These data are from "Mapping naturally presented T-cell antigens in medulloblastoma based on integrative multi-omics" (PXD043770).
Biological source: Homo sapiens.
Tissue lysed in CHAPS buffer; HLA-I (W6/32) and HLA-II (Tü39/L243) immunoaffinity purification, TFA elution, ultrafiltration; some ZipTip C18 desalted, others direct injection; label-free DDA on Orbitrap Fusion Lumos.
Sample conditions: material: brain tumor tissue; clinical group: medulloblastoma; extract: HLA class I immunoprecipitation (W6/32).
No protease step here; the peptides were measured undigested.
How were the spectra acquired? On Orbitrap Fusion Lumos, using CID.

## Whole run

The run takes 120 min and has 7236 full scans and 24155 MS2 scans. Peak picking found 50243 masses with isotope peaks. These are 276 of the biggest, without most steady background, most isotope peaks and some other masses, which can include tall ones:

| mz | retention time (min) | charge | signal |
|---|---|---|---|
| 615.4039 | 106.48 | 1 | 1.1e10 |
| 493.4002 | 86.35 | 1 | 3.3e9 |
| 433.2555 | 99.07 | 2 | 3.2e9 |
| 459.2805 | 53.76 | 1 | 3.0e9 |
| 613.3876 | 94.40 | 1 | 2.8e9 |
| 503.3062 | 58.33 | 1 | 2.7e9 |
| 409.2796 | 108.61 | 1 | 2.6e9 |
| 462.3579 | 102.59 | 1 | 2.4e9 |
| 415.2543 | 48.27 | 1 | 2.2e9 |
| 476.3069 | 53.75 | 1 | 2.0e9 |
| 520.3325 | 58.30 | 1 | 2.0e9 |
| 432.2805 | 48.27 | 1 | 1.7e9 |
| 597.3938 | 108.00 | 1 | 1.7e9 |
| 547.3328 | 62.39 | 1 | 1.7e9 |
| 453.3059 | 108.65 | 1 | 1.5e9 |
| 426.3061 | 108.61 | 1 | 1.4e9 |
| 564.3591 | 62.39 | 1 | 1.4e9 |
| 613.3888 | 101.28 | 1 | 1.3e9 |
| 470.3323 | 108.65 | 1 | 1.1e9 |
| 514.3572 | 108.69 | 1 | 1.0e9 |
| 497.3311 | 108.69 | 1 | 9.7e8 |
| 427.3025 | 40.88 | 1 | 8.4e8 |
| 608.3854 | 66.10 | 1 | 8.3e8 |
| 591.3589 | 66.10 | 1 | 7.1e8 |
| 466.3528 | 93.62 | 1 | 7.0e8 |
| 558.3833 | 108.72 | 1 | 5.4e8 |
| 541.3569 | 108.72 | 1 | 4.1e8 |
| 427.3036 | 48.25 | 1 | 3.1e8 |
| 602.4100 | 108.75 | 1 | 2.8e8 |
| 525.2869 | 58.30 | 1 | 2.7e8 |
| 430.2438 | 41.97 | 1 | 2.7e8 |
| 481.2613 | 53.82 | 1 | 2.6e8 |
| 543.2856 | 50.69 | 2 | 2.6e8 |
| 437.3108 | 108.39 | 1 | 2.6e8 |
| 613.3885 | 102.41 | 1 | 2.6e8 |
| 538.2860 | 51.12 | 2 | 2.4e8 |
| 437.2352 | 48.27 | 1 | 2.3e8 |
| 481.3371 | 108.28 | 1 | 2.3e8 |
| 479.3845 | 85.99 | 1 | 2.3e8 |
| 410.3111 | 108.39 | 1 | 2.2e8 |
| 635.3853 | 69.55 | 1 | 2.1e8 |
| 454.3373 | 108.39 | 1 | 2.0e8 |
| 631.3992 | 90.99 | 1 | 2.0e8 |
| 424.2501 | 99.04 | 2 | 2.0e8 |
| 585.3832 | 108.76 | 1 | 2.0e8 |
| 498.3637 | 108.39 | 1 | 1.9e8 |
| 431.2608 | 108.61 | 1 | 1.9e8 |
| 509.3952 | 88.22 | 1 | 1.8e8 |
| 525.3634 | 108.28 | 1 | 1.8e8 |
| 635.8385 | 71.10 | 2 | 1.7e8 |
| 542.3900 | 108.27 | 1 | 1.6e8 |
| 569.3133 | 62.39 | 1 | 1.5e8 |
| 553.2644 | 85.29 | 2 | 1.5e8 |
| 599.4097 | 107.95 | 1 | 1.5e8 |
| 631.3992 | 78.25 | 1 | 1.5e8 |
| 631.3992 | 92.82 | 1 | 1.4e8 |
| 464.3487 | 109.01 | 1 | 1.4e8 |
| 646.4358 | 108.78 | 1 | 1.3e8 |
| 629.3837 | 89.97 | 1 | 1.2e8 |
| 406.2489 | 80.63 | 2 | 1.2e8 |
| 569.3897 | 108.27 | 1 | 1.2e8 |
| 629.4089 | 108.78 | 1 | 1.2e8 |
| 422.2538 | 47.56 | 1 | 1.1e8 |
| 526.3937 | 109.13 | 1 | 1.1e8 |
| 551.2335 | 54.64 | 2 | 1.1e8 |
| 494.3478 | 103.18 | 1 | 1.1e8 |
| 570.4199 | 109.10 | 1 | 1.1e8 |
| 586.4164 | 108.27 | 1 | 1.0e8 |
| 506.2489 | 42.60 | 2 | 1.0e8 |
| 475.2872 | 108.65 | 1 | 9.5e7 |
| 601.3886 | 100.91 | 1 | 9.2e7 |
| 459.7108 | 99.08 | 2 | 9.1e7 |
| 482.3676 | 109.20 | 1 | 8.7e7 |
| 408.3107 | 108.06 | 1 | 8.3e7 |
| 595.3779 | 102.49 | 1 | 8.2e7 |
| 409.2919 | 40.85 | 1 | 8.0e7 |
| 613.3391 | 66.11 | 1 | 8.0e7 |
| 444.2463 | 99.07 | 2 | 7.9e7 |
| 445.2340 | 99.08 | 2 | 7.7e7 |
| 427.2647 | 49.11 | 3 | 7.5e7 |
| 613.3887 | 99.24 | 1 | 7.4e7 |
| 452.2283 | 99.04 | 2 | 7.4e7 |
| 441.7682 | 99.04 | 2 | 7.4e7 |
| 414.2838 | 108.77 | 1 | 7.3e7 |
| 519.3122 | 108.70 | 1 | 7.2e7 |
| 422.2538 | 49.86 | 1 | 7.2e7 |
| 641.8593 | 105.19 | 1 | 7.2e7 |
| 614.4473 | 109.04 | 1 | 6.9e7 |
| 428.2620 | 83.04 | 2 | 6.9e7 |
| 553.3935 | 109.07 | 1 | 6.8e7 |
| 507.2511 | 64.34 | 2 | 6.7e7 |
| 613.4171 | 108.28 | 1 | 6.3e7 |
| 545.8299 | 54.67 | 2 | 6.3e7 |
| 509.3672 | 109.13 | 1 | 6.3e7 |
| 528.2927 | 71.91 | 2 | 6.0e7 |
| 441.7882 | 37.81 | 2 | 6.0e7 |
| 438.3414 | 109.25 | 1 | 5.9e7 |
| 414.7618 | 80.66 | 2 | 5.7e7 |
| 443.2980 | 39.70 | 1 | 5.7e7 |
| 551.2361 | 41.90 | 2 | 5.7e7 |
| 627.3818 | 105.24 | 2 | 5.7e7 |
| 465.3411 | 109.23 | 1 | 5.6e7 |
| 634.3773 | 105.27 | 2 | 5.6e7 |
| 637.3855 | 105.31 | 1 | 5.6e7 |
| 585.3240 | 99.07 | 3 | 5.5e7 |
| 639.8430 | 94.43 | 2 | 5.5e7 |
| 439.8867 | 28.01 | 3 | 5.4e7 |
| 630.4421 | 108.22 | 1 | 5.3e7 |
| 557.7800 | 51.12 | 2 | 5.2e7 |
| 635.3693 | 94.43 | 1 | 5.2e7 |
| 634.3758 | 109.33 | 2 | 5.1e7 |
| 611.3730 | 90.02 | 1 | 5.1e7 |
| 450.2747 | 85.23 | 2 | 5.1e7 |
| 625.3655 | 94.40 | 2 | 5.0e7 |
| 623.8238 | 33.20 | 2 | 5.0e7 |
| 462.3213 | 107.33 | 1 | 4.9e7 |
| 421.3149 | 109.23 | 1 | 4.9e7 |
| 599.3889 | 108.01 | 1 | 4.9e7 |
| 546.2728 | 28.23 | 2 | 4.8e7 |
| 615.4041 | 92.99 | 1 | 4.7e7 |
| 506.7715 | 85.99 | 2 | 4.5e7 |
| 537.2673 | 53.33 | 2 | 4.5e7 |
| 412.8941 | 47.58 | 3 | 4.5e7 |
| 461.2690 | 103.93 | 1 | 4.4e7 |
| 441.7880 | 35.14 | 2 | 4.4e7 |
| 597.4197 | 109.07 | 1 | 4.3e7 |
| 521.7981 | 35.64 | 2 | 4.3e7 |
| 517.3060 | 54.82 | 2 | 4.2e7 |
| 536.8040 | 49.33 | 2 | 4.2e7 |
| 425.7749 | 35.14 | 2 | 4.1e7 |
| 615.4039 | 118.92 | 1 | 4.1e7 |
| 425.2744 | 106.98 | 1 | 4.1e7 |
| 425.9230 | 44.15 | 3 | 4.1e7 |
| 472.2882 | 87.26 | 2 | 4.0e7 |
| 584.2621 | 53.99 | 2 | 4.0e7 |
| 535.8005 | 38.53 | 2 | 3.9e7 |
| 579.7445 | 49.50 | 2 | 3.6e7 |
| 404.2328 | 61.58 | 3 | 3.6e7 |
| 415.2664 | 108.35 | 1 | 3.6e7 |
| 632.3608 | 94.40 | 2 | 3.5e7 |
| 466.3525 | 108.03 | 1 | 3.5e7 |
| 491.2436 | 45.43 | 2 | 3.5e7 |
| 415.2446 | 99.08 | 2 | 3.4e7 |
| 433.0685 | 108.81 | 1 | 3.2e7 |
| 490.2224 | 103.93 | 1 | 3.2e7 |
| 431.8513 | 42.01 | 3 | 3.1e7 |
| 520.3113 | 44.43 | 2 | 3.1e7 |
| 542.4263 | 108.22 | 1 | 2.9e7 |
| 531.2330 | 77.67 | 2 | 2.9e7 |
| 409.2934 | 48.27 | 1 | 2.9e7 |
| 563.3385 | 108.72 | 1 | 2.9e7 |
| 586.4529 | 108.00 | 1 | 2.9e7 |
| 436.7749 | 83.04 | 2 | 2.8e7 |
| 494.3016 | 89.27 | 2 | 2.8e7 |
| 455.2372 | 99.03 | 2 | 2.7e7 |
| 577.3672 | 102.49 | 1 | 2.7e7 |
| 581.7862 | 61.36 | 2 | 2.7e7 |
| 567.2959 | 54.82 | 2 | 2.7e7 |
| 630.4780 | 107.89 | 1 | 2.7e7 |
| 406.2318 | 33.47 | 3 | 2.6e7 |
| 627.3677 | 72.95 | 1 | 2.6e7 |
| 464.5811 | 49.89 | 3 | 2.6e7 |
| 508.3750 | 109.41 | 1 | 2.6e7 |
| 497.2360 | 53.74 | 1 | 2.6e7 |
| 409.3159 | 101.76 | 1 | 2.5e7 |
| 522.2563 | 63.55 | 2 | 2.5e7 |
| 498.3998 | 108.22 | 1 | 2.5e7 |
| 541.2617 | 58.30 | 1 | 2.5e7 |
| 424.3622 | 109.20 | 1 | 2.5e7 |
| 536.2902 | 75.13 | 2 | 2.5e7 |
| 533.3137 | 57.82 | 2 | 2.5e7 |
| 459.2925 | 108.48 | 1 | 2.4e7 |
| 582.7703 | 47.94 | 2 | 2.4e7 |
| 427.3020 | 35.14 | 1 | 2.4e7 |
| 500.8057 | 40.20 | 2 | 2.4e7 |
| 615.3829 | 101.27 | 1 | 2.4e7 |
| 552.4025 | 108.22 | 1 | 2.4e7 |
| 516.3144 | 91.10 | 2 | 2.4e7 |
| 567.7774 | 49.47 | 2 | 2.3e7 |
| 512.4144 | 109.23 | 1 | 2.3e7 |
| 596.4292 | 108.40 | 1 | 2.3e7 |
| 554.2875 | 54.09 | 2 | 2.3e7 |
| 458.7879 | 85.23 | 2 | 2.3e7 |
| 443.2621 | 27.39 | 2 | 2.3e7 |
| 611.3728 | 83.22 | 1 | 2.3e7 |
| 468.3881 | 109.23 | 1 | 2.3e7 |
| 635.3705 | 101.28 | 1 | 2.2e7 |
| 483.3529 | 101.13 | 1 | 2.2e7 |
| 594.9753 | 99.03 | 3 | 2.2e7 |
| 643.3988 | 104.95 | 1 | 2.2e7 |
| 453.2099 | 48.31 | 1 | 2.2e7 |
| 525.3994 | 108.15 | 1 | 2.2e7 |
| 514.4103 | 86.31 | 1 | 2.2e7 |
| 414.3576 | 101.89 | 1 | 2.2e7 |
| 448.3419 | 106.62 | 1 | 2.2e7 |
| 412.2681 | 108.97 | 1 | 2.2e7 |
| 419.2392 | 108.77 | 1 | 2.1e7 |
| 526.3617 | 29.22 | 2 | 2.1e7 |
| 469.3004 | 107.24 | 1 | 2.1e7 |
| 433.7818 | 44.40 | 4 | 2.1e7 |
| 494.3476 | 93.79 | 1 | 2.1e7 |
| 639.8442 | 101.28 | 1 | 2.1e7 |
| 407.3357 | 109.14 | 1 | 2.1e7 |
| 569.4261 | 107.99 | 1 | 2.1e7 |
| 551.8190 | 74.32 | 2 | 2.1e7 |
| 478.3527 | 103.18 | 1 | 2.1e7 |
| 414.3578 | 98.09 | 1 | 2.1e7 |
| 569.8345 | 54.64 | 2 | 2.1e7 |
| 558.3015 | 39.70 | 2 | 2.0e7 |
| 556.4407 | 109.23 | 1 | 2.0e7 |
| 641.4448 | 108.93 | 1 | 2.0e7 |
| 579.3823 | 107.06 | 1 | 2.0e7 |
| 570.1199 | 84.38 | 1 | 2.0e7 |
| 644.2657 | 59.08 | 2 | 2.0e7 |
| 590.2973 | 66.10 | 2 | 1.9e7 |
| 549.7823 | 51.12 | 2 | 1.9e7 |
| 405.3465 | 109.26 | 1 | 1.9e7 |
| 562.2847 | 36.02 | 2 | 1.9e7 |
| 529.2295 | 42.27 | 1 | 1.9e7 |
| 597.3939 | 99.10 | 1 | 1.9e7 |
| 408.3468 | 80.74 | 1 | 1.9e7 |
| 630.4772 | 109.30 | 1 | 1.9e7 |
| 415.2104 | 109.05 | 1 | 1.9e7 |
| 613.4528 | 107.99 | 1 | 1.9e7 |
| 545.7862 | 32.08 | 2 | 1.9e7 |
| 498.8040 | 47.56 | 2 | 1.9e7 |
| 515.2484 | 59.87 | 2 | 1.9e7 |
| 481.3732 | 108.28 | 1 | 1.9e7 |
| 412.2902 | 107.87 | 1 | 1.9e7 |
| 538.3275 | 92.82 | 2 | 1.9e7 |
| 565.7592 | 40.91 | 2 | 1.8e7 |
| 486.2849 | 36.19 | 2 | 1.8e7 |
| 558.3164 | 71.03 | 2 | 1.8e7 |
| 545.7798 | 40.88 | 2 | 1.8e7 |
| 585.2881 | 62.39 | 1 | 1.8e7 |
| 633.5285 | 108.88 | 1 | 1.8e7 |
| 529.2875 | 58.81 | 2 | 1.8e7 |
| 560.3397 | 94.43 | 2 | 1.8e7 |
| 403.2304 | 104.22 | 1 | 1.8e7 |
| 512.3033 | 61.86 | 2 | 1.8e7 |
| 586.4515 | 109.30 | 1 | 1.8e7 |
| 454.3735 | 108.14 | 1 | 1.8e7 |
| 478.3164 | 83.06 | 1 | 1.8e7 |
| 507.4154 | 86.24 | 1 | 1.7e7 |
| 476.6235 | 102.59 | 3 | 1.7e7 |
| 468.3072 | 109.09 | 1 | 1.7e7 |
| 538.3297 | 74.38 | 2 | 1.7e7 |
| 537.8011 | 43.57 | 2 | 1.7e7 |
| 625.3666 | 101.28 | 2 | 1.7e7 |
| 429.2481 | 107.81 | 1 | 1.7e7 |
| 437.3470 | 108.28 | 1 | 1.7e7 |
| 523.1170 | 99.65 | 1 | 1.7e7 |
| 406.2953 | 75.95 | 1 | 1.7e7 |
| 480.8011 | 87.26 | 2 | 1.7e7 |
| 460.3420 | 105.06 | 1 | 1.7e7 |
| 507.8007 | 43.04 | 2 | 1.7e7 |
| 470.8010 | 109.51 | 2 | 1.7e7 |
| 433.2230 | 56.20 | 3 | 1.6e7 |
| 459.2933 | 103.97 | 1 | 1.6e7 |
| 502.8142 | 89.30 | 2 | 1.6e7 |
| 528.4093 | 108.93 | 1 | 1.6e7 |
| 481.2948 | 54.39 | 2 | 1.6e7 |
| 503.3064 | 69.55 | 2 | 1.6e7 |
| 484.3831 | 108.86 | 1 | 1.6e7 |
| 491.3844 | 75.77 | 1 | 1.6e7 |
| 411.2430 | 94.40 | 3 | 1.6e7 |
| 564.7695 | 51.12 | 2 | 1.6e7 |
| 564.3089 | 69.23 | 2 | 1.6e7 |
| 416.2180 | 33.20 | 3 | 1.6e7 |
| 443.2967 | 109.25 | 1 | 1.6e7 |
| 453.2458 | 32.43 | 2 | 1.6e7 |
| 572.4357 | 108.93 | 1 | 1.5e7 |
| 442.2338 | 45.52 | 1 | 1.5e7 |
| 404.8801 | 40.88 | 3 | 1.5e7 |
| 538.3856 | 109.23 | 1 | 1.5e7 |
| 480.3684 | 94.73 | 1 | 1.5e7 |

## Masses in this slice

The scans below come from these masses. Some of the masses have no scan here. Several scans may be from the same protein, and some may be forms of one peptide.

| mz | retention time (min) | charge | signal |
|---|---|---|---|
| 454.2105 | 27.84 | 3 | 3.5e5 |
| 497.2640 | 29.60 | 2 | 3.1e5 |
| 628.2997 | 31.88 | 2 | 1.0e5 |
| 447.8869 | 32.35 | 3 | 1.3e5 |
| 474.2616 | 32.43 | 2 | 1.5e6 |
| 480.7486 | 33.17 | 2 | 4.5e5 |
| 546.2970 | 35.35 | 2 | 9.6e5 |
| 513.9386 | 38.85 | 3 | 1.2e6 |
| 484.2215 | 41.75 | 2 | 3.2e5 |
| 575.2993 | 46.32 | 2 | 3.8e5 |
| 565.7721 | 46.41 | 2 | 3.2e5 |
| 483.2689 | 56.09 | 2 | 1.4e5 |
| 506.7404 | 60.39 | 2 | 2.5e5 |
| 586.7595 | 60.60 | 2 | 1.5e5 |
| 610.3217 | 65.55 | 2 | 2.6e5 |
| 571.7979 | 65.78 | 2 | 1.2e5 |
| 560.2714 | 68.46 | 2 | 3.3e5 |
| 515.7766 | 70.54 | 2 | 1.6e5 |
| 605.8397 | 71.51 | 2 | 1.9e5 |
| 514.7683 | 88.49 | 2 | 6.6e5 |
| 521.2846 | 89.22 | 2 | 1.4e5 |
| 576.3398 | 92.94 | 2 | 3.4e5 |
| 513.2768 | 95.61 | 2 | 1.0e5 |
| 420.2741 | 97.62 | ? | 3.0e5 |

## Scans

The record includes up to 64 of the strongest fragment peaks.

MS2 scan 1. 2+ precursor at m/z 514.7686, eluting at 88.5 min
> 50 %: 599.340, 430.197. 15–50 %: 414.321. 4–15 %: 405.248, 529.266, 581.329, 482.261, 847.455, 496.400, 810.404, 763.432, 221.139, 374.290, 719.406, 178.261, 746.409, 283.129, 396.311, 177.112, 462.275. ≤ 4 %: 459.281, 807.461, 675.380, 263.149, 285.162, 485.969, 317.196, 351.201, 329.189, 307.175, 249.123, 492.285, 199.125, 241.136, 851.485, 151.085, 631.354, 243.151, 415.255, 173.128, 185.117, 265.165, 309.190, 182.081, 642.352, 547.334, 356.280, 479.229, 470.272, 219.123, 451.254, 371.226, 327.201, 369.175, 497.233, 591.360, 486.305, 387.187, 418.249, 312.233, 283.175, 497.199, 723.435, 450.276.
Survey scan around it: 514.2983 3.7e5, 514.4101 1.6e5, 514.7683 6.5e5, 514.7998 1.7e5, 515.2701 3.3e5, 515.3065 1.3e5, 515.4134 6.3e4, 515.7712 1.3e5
Possible identities:
1) SIADLVFTY, firm
Protein: Transcription factor SOX-12 (SOX12, O15370)
Ion assignments:
a2 173.128
y1 182.081
FT internal 249.123
y2 283.129
b4-H2O 369.175
b4 387.187
y3 430.197
b5-H2O 482.261
y4 529.266
b6-H2O 581.329
b6 599.340
y5 642.352
b7 746.409
y7-H2O 810.404
b8 847.455

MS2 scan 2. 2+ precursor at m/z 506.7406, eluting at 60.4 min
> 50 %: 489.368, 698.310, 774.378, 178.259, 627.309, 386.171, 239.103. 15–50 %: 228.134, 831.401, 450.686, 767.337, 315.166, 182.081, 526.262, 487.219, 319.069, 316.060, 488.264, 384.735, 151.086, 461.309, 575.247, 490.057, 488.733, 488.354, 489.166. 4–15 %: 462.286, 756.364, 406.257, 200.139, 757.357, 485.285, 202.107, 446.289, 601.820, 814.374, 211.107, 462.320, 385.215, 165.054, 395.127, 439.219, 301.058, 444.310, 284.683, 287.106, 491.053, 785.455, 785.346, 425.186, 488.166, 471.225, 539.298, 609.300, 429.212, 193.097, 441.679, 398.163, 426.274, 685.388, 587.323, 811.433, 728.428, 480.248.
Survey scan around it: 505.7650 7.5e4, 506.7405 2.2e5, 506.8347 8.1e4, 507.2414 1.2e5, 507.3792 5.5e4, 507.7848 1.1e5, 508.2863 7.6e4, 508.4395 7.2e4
Possible identities:
1) NLSPNTFGY, firm
Protein: Rap1 GTPase-activating protein 2 (RAP1GAP2, Q684P5)
Ion assignments:
y1 182.081
a2 200.139
b2-NH3 211.107
b2 228.134
y2 239.103
b3 315.166
y3 386.171
y4 487.219
b5 526.262
b6-H2O 609.300
b6 627.309
y6 698.310
b7-H2O 756.364
b7-NH3 757.357
y7-H2O 767.337
b7 774.378
y7 785.346
b8-NH3 814.374
b8 831.401

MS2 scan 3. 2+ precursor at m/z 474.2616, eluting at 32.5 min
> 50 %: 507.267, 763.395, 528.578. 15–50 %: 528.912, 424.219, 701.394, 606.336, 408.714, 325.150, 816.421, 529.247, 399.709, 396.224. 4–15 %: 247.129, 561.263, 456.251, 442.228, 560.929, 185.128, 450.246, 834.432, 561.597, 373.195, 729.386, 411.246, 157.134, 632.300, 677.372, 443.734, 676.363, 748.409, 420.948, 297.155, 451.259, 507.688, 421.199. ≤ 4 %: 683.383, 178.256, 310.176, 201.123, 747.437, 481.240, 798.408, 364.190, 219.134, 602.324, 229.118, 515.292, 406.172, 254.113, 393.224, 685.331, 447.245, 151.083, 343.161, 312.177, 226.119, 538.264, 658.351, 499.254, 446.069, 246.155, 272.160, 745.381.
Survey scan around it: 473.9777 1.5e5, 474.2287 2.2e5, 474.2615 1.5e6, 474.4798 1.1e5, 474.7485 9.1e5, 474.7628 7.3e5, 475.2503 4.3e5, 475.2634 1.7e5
Possible identities:
1) IASSRSVDL, firm
Protein: Golgi membrane protein 1 (GOLM1, Q8NBJ4)
Ion assignments:
a2 157.134
b2 185.128
y2-H2O 229.118
y2 247.129
b3 272.160
y7-H2O^2+ 373.195
b8-H2O^2+ 399.709
b8^2+ 408.714
b5 515.292
b6 602.324
y6-H2O 658.351
y6 676.363
b7-H2O 683.383
b7 701.394
y7-H2O 745.381
y7 763.395
b8-H2O 798.408
b8 816.421
y8 834.432

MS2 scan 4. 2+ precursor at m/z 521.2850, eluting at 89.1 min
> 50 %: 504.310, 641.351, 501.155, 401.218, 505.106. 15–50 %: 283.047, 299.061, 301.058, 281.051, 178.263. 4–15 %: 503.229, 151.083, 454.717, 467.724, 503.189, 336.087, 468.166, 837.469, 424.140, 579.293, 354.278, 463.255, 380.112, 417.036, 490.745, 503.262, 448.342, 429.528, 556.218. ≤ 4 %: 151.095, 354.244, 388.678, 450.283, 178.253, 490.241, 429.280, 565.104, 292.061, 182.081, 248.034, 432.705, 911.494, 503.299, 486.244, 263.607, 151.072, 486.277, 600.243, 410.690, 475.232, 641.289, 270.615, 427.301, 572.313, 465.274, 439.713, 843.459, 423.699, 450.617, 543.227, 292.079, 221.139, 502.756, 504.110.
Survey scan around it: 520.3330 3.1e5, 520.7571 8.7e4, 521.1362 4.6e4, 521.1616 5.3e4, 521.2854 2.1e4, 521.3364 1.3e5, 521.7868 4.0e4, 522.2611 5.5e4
Possible identities:
1) IEDLGLPVW, tentative
Protein: Thioredoxin-related transmembrane protein 1 (TMX1, Q9H3N1), if the peptide is right
Ion assignments:
y3 401.218
b6 641.351
b8 837.469

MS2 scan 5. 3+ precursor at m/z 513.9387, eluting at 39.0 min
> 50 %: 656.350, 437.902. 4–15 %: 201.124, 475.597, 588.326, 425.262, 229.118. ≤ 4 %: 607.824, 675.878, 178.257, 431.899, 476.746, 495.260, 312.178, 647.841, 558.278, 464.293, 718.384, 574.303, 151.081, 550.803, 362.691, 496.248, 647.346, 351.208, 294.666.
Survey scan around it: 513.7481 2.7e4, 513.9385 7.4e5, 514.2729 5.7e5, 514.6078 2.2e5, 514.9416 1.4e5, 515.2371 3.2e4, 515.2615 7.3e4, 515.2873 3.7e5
Possible identities:
1) DLPNNRELYIHR, firm
Protein: Eukaryotic initiation factor 4A-III (EIF4A3, P38919)
Ion assignments:
a2 201.124
b2 229.118
y4^2+ 294.666
y2 312.178
y5^2+ 351.208
y3 425.262
y10^3+ 437.902
y11^3+ 475.597
b8^2+ 476.746
y8^2+ 550.803
b9^2+ 558.278
y4 588.326
y9^2+ 607.824
y10-H2O^2+ 647.346
y10-NH3^2+ 647.841
y10^2+ 656.350

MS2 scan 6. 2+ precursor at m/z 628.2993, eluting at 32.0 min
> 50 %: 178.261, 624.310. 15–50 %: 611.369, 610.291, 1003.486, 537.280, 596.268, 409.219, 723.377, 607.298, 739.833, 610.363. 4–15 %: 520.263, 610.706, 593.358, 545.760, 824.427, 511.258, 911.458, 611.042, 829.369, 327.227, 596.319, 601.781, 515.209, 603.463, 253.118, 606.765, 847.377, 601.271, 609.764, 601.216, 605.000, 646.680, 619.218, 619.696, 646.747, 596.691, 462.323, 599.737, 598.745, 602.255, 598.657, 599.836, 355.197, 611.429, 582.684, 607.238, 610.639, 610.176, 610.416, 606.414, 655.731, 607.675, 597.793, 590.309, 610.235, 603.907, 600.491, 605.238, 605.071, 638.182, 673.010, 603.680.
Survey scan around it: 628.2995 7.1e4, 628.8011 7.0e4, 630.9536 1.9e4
Possible identities:
1) SEQSTVSGARSF, firm
Protein: Sal-like protein 2 (SALL2, Q9Y467)
Ion assignments:
y2 253.118
y3 409.219
y10-H2O^2+ 511.258
b5-H2O 515.209
y10^2+ 520.263
y5 537.280
b11^2+ 545.760
y6 624.310
y7 723.377
y8 824.427
b9-H2O 829.369
b9 847.377
y9 911.458
b10 1003.486

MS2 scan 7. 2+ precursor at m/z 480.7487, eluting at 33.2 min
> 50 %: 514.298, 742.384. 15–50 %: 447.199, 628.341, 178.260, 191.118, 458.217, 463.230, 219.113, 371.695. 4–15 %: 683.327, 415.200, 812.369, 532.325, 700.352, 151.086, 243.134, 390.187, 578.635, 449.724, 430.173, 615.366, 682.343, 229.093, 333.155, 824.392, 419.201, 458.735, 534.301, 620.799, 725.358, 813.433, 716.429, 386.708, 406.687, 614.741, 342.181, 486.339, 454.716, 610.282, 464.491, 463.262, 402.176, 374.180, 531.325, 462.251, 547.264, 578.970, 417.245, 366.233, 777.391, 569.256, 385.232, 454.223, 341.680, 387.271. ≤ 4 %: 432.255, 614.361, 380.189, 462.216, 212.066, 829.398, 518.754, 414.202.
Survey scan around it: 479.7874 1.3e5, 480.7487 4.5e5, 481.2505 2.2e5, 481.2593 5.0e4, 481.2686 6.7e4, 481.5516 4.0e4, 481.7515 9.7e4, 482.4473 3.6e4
Possible identities:
1) FANNPREL, firm
Protein: Vacuolar protein sorting-associated protein 11 homolog (VPS11, Q9H270)
Ion assignments:
a2 191.118
b2 219.113
NN internal 229.093
y2-H2O 243.134
b3 333.155
y6^2+ 371.695
b7-NH3^2+ 406.687
b7^2+ 415.200
y3 417.245
a4 419.201
b4-NH3 430.173
b4 447.199
y4 514.298
y5 628.341
b6-H2O 682.343
b6-NH3 683.327
b6 700.352
y6-NH3 725.358
y6 742.384
b7-NH3 812.369
b7 829.398

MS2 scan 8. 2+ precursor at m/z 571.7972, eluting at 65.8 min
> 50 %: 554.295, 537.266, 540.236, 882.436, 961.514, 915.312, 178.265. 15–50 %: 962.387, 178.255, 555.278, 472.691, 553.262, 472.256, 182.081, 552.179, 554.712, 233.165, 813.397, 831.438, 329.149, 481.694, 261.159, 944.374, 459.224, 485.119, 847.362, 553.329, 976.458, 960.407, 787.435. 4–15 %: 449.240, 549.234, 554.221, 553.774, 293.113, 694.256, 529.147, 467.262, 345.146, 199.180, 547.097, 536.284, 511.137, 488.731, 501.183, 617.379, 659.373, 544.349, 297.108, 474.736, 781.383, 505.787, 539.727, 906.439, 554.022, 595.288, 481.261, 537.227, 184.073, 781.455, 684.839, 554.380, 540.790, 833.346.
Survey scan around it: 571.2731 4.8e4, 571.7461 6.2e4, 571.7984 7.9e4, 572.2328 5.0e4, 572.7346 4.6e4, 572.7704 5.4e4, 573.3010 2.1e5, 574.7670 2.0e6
Possible identities:
1) FLTSVHLYY, firm
Protein: Ribonuclease 3 (DROSHA, Q9NRR4)
Ion assignments:
y1 182.081
a2 233.165
b2 261.159
y2 345.146
b4 449.240
b8-H2O^2+ 472.256
b8^2+ 481.261
y4 595.288
y6 781.383
y7 882.436
b8 961.514

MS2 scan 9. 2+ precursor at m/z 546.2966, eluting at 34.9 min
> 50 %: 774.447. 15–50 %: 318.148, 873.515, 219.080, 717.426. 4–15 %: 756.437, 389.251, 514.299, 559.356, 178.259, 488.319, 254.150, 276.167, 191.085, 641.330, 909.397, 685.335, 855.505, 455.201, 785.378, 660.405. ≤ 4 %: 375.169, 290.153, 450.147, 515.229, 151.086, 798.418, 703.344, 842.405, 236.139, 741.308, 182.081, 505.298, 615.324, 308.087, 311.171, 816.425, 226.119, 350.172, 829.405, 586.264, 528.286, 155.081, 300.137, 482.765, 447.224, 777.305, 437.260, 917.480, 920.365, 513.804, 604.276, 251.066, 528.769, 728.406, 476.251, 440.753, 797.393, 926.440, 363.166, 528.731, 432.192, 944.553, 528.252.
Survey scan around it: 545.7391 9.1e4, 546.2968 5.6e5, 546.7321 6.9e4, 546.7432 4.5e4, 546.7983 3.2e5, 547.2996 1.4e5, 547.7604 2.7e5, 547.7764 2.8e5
Possible identities:
1) M[Oxidation]AENIKLTR, good
Protein: Sister chromatid cohesion protein PDS5 homolog A (PDS5A, Q29RF7)
Ion assignments:
b2-CH4SO 155.081
a2 191.085
b2 219.080
y2 276.167
y3 389.251
y7^2+ 437.260
precursor-CH4SO^2+ 514.299
b6-H2O 685.335
b6 703.344
b7-H2O 798.418
b7 816.425
y7-H2O 855.505
y7 873.515
b8 917.480
y8 944.553

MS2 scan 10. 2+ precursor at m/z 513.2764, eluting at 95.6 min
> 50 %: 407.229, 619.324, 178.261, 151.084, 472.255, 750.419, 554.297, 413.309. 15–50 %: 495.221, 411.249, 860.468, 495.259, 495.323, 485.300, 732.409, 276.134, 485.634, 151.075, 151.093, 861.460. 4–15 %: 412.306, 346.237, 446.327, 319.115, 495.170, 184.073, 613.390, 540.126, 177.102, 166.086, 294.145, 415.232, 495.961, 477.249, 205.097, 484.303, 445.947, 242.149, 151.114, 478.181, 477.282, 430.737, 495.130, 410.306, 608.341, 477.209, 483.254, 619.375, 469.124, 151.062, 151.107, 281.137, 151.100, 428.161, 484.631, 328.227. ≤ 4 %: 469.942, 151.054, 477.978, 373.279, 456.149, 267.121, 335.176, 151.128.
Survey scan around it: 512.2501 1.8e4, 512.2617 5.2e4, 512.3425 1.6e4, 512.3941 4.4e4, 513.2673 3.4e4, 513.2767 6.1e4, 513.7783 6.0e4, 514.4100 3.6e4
Possible identities:
1) GFAPVFLQF, firm
Protein: Myotubularin-related protein 13 (SBF2, Q86WG5)
Ion assignments:
y1 166.086
a2 177.102
b2 205.097
LQ internal 242.149
b3 276.134
y2 294.145
y3 407.229
FAPV internal 415.232
b5 472.255
y4 554.297
b6 619.324
b7 732.409
y6 750.419
b8 860.468

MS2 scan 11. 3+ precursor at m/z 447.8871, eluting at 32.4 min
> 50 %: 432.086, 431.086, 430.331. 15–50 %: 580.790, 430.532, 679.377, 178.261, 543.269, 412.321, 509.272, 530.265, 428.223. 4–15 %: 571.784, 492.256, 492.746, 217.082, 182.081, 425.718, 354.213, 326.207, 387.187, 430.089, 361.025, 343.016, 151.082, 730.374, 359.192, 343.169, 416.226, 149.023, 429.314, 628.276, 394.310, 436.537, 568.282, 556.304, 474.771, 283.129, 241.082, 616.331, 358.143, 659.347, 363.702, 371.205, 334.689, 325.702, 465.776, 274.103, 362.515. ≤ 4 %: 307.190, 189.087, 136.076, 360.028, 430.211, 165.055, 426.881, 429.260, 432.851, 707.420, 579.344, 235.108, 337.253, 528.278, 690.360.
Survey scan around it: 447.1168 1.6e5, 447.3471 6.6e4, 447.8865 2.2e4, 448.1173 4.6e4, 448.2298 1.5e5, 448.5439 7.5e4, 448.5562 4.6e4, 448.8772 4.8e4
Possible identities:
1) RELEEM[Oxidation]RVTY, good
Protein: A-kinase anchor protein 9 (AKAP9, Q99996)
Ion assignments:
immonium Y 136.076
y1 182.081
y2 283.129
y5^2+ 343.169
b4 528.278
b8^2+ 530.265
b9-H2O^2+ 571.784
b9^2+ 580.790

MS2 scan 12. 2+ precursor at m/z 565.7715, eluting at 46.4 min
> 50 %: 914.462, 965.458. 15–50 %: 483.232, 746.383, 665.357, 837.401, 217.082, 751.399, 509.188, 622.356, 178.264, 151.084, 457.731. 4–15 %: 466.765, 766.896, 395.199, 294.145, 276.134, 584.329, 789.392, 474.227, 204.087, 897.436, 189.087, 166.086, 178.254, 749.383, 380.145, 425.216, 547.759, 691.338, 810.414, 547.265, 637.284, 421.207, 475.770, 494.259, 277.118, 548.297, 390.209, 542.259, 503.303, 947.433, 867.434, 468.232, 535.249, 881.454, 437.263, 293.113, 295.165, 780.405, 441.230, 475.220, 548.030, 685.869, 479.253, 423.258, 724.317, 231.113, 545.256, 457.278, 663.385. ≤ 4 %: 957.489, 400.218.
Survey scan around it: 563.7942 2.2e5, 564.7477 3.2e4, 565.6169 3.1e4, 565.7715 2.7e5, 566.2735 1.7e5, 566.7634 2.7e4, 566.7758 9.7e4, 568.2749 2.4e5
Possible identities:
1) SEYEKSLQF, firm
Protein: RPA-interacting protein (RPAIN, Q86UA6)
Ion assignments:
y1 166.086
a2 189.087
b2 217.082
y2-H2O 276.134
y2-NH3 277.118
EY internal 293.113
y2 294.145
b3 380.145
YEK internal 421.207
KSLQ internal 457.278
y7^2+ 457.731
b8-H2O^2+ 474.227
b8^2+ 483.232
y4 494.259
b4 509.188
y5 622.356
b5 637.284
b6 724.317
y6 751.399
b7 837.401
y7-NH3 897.436
y7 914.462
b8 965.458

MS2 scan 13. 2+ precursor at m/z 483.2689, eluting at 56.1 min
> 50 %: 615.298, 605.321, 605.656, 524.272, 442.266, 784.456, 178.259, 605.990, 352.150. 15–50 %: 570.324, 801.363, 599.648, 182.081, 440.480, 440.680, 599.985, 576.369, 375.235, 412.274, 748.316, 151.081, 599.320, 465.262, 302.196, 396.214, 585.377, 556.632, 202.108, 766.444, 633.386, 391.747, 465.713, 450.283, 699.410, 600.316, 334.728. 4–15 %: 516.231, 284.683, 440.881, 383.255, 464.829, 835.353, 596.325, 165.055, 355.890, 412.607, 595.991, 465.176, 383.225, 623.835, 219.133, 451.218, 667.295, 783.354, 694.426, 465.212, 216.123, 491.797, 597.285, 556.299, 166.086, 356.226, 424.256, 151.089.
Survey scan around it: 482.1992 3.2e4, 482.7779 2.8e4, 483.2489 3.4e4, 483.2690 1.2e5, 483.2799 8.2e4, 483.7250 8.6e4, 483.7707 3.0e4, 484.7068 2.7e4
Possible identities:
1) IATGVQTLY, good
Protein: Antiviral innate immune response receptor RIG-I (RIGI, O95786)
Ion assignments:
y1 182.081
y3 396.214
b5-H2O 424.256
b5 442.266
y4 524.272
b6 570.324
b8-H2O 766.444
b8 784.456
Apparently also in the isolation window: AEVDTVDAF, charge 2, m/z 483.72; its peaks: y1 166.086, y3 352.150, y4 451.218, b5 516.231, b6 615.298, y6 667.295, b8 801.363

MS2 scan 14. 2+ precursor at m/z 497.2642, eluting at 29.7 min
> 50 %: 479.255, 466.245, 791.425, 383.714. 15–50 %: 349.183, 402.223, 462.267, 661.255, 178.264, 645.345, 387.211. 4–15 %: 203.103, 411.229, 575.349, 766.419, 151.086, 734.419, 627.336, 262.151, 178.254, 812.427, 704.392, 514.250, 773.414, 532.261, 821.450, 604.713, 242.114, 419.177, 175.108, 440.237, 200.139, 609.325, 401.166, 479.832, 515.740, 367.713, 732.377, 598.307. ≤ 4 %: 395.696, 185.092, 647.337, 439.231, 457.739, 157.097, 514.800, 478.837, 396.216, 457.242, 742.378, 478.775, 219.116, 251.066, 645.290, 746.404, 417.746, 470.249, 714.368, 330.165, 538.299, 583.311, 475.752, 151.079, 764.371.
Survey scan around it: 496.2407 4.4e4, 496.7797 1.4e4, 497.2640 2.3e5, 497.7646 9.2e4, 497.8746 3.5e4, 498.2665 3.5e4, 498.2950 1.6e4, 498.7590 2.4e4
Possible identities:
1) TTSELLSSR, firm
Protein: DENN domain-containing protein 2B (DENND2B, P78524)
Ion assignments:
a2 175.108
b2-H2O 185.092
b2 203.103
y2 262.151
SEL internal 330.165
y3 349.183
y7-H2O^2+ 387.211
y7^2+ 396.216
b4-H2O 401.166
b4 419.177
y4 462.267
b5-H2O 514.250
b5 532.261
y5 575.349
b6-H2O 627.336
b6 645.345
y6 704.392
b7-H2O 714.368
b7 732.377
y7-H2O 773.414
y7 791.425

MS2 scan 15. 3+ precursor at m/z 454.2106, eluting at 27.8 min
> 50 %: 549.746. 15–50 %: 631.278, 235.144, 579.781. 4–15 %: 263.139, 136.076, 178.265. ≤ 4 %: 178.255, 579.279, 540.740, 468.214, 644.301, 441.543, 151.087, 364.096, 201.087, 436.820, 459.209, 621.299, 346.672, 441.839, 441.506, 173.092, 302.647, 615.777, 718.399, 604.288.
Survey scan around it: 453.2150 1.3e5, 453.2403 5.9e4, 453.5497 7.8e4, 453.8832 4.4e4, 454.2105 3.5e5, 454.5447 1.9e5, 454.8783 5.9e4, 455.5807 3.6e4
Possible identities:
1) VYYNEASSHKY, firm
Protein: Tubulin beta-3 chain (TUBB3, Q13509)
Ion assignments:
immonium Y 136.076
EA-CO internal 173.092
EA internal 201.087
a2 235.144
b2 263.139
y6^2+ 346.672
y8-H2O^2+ 459.209
y8^2+ 468.214
y9-H2O^2+ 540.740
y9^2+ 549.746
y5 621.299
y10^2+ 631.278

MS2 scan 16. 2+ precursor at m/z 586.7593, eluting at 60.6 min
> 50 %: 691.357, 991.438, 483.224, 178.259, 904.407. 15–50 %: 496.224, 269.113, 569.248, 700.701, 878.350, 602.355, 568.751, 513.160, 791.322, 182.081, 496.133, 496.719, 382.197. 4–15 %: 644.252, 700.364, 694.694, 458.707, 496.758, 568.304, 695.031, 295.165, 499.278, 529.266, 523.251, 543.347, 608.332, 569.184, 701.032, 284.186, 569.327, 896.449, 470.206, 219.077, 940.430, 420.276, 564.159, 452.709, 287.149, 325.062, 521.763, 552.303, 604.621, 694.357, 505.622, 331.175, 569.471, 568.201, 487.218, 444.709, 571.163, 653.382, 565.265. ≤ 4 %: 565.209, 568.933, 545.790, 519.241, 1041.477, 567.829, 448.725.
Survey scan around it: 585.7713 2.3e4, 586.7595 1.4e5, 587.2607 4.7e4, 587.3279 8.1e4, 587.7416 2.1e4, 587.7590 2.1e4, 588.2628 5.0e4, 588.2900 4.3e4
Possible identities:
1) QEEQEFLSY, firm
Protein: C-type lectin domain family 4 member E (CLEC4E, Q9ULY5)
Ion assignments:
y1 182.081
y2 269.113
y3 382.197
y4 529.266
b5 644.252
b6 791.322
b7 904.407
b8 991.438

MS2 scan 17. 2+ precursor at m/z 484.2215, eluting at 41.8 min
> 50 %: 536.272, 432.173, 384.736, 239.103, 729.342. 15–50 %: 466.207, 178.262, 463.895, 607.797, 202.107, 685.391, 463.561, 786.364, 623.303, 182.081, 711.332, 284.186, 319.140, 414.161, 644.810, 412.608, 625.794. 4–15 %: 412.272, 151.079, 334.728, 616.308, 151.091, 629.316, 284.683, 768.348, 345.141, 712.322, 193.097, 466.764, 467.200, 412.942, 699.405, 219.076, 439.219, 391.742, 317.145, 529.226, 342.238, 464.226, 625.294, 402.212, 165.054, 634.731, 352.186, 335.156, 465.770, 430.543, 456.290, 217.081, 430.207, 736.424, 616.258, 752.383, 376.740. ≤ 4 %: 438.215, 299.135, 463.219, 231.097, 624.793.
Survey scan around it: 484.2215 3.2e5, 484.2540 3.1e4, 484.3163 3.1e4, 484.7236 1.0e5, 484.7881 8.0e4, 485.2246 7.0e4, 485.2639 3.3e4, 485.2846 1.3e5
Possible identities:
1) SEQSPSIGY, firm
Protein: Endoribonuclease Dicer (DICER1, Q9UPY3)
Ion assignments:
y1 182.081
b2 217.081
y2 239.103
a3 317.145
b3 345.141
y3 352.186
b4-H2O 414.161
b4 432.173
y4 439.219
b5 529.226
y5 536.272
b6 616.258
y6 623.303
b7-H2O 711.332
b7-NH3 712.322
b7 729.342
b8-H2O 768.348
b8 786.364

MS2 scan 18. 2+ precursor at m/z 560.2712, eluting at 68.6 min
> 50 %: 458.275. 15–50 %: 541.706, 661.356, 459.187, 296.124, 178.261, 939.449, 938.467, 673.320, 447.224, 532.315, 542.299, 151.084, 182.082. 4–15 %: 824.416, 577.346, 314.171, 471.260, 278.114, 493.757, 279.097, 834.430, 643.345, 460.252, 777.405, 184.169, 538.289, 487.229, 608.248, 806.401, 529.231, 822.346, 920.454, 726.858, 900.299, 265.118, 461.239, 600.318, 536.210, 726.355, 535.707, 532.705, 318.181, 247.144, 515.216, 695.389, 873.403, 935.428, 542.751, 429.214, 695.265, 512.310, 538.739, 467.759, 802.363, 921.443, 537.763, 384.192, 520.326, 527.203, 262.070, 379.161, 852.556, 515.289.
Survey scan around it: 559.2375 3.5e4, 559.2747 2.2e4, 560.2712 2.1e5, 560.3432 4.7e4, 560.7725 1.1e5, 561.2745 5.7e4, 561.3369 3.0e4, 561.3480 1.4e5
Possible identities:
1) FVAELTYNY, firm
Protein: Glyoxalase domain-containing protein 4 (GLOD4, Q9HC38)
Ion assignments:
y1 182.082
b2 247.144
y2-H2O 278.114
y2-NH3 279.097
y2 296.124
AEL internal 314.171
b3 318.181
TYN internal 379.161
b4-H2O 429.214
b4 447.224
y3 459.187
b5-H2O 542.299
b6-H2O 643.345
b6 661.356
y5 673.320
y6 802.363
b7 824.416
y7 873.403
b8-H2O 920.454
b8-NH3 921.443
b8 938.467

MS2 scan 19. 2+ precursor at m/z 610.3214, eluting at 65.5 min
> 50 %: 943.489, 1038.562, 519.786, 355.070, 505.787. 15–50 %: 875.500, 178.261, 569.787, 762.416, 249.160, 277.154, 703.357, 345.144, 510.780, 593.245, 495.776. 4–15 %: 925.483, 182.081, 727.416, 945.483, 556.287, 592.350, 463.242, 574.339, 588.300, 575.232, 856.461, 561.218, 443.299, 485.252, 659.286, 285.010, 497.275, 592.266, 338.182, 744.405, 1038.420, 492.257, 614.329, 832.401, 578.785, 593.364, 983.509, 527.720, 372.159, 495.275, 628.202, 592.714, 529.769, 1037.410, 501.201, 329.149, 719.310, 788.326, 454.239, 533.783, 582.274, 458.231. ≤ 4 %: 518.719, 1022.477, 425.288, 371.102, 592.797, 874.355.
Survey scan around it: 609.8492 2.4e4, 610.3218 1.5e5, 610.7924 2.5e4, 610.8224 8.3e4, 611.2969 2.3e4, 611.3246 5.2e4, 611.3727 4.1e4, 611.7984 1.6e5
Possible identities:
1) LYSELRLYY, firm
Protein: Glypican-1 (GPC1, P35052)
Ion assignments:
y1 182.081
a2 249.160
b2 277.154
y2 345.144
y3 458.231
y7-H2O^2+ 463.242
b8-H2O^2+ 510.780
b8^2+ 519.786
b5-H2O 588.300
y4 614.329
y5 727.416
b6-H2O 744.405
b6 762.416
y6 856.461
b7 875.500
y7-H2O 925.483
y7 943.489
b8 1038.562
Apparently also in the isolation window: QM[Oxidation]LEFAFRY, charge 2, m/z 610.79; its peaks: y2 338.182, y3 485.252, y4 556.287, y5 703.357, y6 832.401, y7 945.483

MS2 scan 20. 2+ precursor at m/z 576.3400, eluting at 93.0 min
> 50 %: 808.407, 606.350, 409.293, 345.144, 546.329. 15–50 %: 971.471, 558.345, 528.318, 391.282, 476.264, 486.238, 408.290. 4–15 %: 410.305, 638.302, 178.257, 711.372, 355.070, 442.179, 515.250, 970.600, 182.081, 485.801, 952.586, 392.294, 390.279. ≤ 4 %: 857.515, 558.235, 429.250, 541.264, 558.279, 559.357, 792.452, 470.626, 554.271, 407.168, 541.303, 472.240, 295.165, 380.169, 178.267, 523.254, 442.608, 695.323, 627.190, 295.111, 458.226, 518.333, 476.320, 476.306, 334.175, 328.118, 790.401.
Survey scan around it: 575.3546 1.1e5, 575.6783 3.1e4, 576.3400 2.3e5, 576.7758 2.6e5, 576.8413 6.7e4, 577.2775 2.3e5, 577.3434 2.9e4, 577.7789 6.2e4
Possible identities:
1) IFVSVPTLLY, good
Protein: Gap junction alpha-1 protein (GJA1, P17302)
Ion assignments:
y1 182.081
y2 295.165
FVS internal 334.175
b4-H2O 429.250
a5 518.333
b5-H2O 528.318
b5 546.329
y5 606.350
y7 792.452
b8 857.515
b9-H2O 952.586
b9 970.600
Apparently also in the isolation window: FM[Oxidation]FPVGLYY, charge 2, m/z 576.78; its peaks: b2 295.111, y2 345.144, b3 442.179, y3 458.226, y4 515.250, b5 638.302, b6 695.323, y6 711.372, b7 808.407, b8 971.471

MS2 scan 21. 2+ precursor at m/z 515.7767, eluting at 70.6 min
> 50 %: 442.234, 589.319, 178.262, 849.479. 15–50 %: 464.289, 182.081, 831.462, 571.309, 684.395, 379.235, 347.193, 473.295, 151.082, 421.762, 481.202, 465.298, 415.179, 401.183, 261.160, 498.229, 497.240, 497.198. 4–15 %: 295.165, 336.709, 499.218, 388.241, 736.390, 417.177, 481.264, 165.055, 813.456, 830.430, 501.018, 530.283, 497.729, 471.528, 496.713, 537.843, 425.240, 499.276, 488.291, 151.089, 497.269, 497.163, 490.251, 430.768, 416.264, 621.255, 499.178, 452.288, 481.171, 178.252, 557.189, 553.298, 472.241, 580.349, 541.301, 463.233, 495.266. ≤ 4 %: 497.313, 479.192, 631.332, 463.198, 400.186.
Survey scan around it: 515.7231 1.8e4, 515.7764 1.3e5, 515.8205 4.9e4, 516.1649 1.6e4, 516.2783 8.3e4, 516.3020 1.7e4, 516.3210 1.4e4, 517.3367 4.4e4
Possible identities:
1) TVTSTVFLY, firm
Protein: Protein lifeguard 4 (TMBIM4, Q9HC24)
Ion assignments:
y1 182.081
y2 295.165
y3 442.234
b5-H2O 472.241
b5 490.251
y4 541.301
b6-H2O 571.309
b6 589.319
b7 736.390
y7 830.430
b8-H2O 831.462
b8 849.479

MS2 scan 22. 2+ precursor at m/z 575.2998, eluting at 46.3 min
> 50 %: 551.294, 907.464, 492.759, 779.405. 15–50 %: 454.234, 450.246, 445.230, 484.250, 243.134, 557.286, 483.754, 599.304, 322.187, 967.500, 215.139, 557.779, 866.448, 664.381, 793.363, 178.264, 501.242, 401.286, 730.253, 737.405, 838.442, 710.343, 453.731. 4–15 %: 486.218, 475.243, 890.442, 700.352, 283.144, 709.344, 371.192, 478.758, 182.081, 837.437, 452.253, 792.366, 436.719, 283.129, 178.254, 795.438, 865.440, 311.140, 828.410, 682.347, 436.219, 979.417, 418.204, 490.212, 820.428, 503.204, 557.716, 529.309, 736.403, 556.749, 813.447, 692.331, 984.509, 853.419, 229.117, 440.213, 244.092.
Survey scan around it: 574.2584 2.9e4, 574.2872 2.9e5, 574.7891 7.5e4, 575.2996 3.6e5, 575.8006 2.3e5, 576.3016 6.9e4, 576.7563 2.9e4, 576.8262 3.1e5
Possible identities:
1) IEQDLTQRF, firm
Protein: Antiviral innate immune response receptor RIG-I (RIGI, O95786)
Ion assignments:
a2 215.139
DL internal 229.117
b2 243.134
QD internal 244.092
y2 322.187
b3 371.192
y7-H2O^2+ 445.230
y3 450.246
y7^2+ 454.234
b8-H2O^2+ 483.754
b8-NH3^2+ 484.250
b4 486.218
b8^2+ 492.759
y4 551.294
b5 599.304
y5 664.381
b6-H2O 682.347
b6 700.352
y6 779.405
b7 828.410
y7-NH3 890.442
y7 907.464
b8 984.509

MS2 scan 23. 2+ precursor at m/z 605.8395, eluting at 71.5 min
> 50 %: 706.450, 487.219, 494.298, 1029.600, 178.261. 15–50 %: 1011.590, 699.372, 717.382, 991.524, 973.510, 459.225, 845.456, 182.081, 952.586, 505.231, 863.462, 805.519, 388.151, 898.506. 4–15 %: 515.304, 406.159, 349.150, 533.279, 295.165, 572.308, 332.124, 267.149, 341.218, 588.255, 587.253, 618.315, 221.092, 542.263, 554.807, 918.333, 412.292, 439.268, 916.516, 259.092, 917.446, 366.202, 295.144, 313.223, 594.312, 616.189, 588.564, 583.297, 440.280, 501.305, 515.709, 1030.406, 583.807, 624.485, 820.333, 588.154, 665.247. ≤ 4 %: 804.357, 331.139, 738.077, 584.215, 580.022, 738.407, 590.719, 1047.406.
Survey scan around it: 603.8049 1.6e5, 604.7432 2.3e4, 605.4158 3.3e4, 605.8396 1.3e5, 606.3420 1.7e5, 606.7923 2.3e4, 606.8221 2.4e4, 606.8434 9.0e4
Possible identities:
1) EEFVIVKALY, firm
Protein: Phosphoinositide 3-kinase regulatory subunit 4 (PIK3R4, Q99570)
Ion assignments:
y1 182.081
b2 259.092
y2 295.165
KAL internal 313.223
y3 366.202
b3-H2O 388.151
b3 406.159
IVKA internal 412.292
b4-H2O 487.219
y4 494.298
b4 505.231
b9^2+ 515.304
b5 618.315
b6-H2O 699.372
y6 706.450
b6 717.382
y7 805.519
b8-H2O 898.506
b8 916.516
y8 952.586
b9-H2O 1011.590
b9 1029.600

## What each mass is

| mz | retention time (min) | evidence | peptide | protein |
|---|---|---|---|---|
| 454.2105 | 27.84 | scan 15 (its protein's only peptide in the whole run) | VYYNEASSHKY | TUBB3 (rests on one peptide) |
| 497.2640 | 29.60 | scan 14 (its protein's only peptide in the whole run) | TTSELLSSR | DENND2B (rests on one peptide) |
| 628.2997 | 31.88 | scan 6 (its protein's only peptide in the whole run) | SEQSTVSGARSF | SALL2 (rests on one peptide) |
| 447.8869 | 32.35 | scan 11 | RELEEM[Oxidation]RVTY | AKAP9 |
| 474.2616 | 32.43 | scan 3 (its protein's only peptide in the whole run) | IASSRSVDL | GOLM1 (rests on one peptide) |
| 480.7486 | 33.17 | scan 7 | FANNPREL | VPS11 |
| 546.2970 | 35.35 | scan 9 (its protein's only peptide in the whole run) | M[Oxidation]AENIKLTR | PDS5A (rests on one peptide) |
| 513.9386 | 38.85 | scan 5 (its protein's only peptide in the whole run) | DLPNNRELYIHR | EIF4A3 (rests on one peptide) |
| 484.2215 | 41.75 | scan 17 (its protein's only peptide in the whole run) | SEQSPSIGY | DICER1 (rests on one peptide) |
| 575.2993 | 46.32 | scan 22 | IEQDLTQRF | RIGI |
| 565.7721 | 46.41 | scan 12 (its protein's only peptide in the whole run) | SEYEKSLQF | RPAIN (rests on one peptide) |
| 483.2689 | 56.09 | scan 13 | IATGVQTLY | RIGI |
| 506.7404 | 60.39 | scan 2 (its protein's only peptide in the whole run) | NLSPNTFGY | RAP1GAP2 (rests on one peptide) |
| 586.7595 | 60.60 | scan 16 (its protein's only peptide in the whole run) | QEEQEFLSY | CLEC4E (rests on one peptide) |
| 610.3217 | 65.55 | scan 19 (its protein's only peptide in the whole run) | LYSELRLYY | GPC1 (rests on one peptide) |
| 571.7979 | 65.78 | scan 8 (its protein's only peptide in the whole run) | FLTSVHLYY | DROSHA (rests on one peptide) |
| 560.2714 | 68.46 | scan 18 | FVAELTYNY | GLOD4 |
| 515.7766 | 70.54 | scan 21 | TVTSTVFLY | TMBIM4 |
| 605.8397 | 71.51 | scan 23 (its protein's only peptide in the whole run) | EEFVIVKALY | PIK3R4 (rests on one peptide) |
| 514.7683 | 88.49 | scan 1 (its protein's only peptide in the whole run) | SIADLVFTY | SOX12 (rests on one peptide) |
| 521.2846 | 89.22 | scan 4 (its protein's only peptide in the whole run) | IEDLGLPVW (only a guess) | TMX1, if the peptide is right (rests on one peptide) |
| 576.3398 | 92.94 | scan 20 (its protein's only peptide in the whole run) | IFVSVPTLLY | GJA1 (rests on one peptide) |
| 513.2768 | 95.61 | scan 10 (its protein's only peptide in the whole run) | GFAPVFLQF | SBF2 (rests on one peptide) |
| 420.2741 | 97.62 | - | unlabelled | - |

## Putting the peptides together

- Scans 13 and 22: 2 peptides of Antiviral innate immune response receptor RIG-I (RIGI, O95786). These scans cover residues 582-590 and 897-905 of its 925 residues.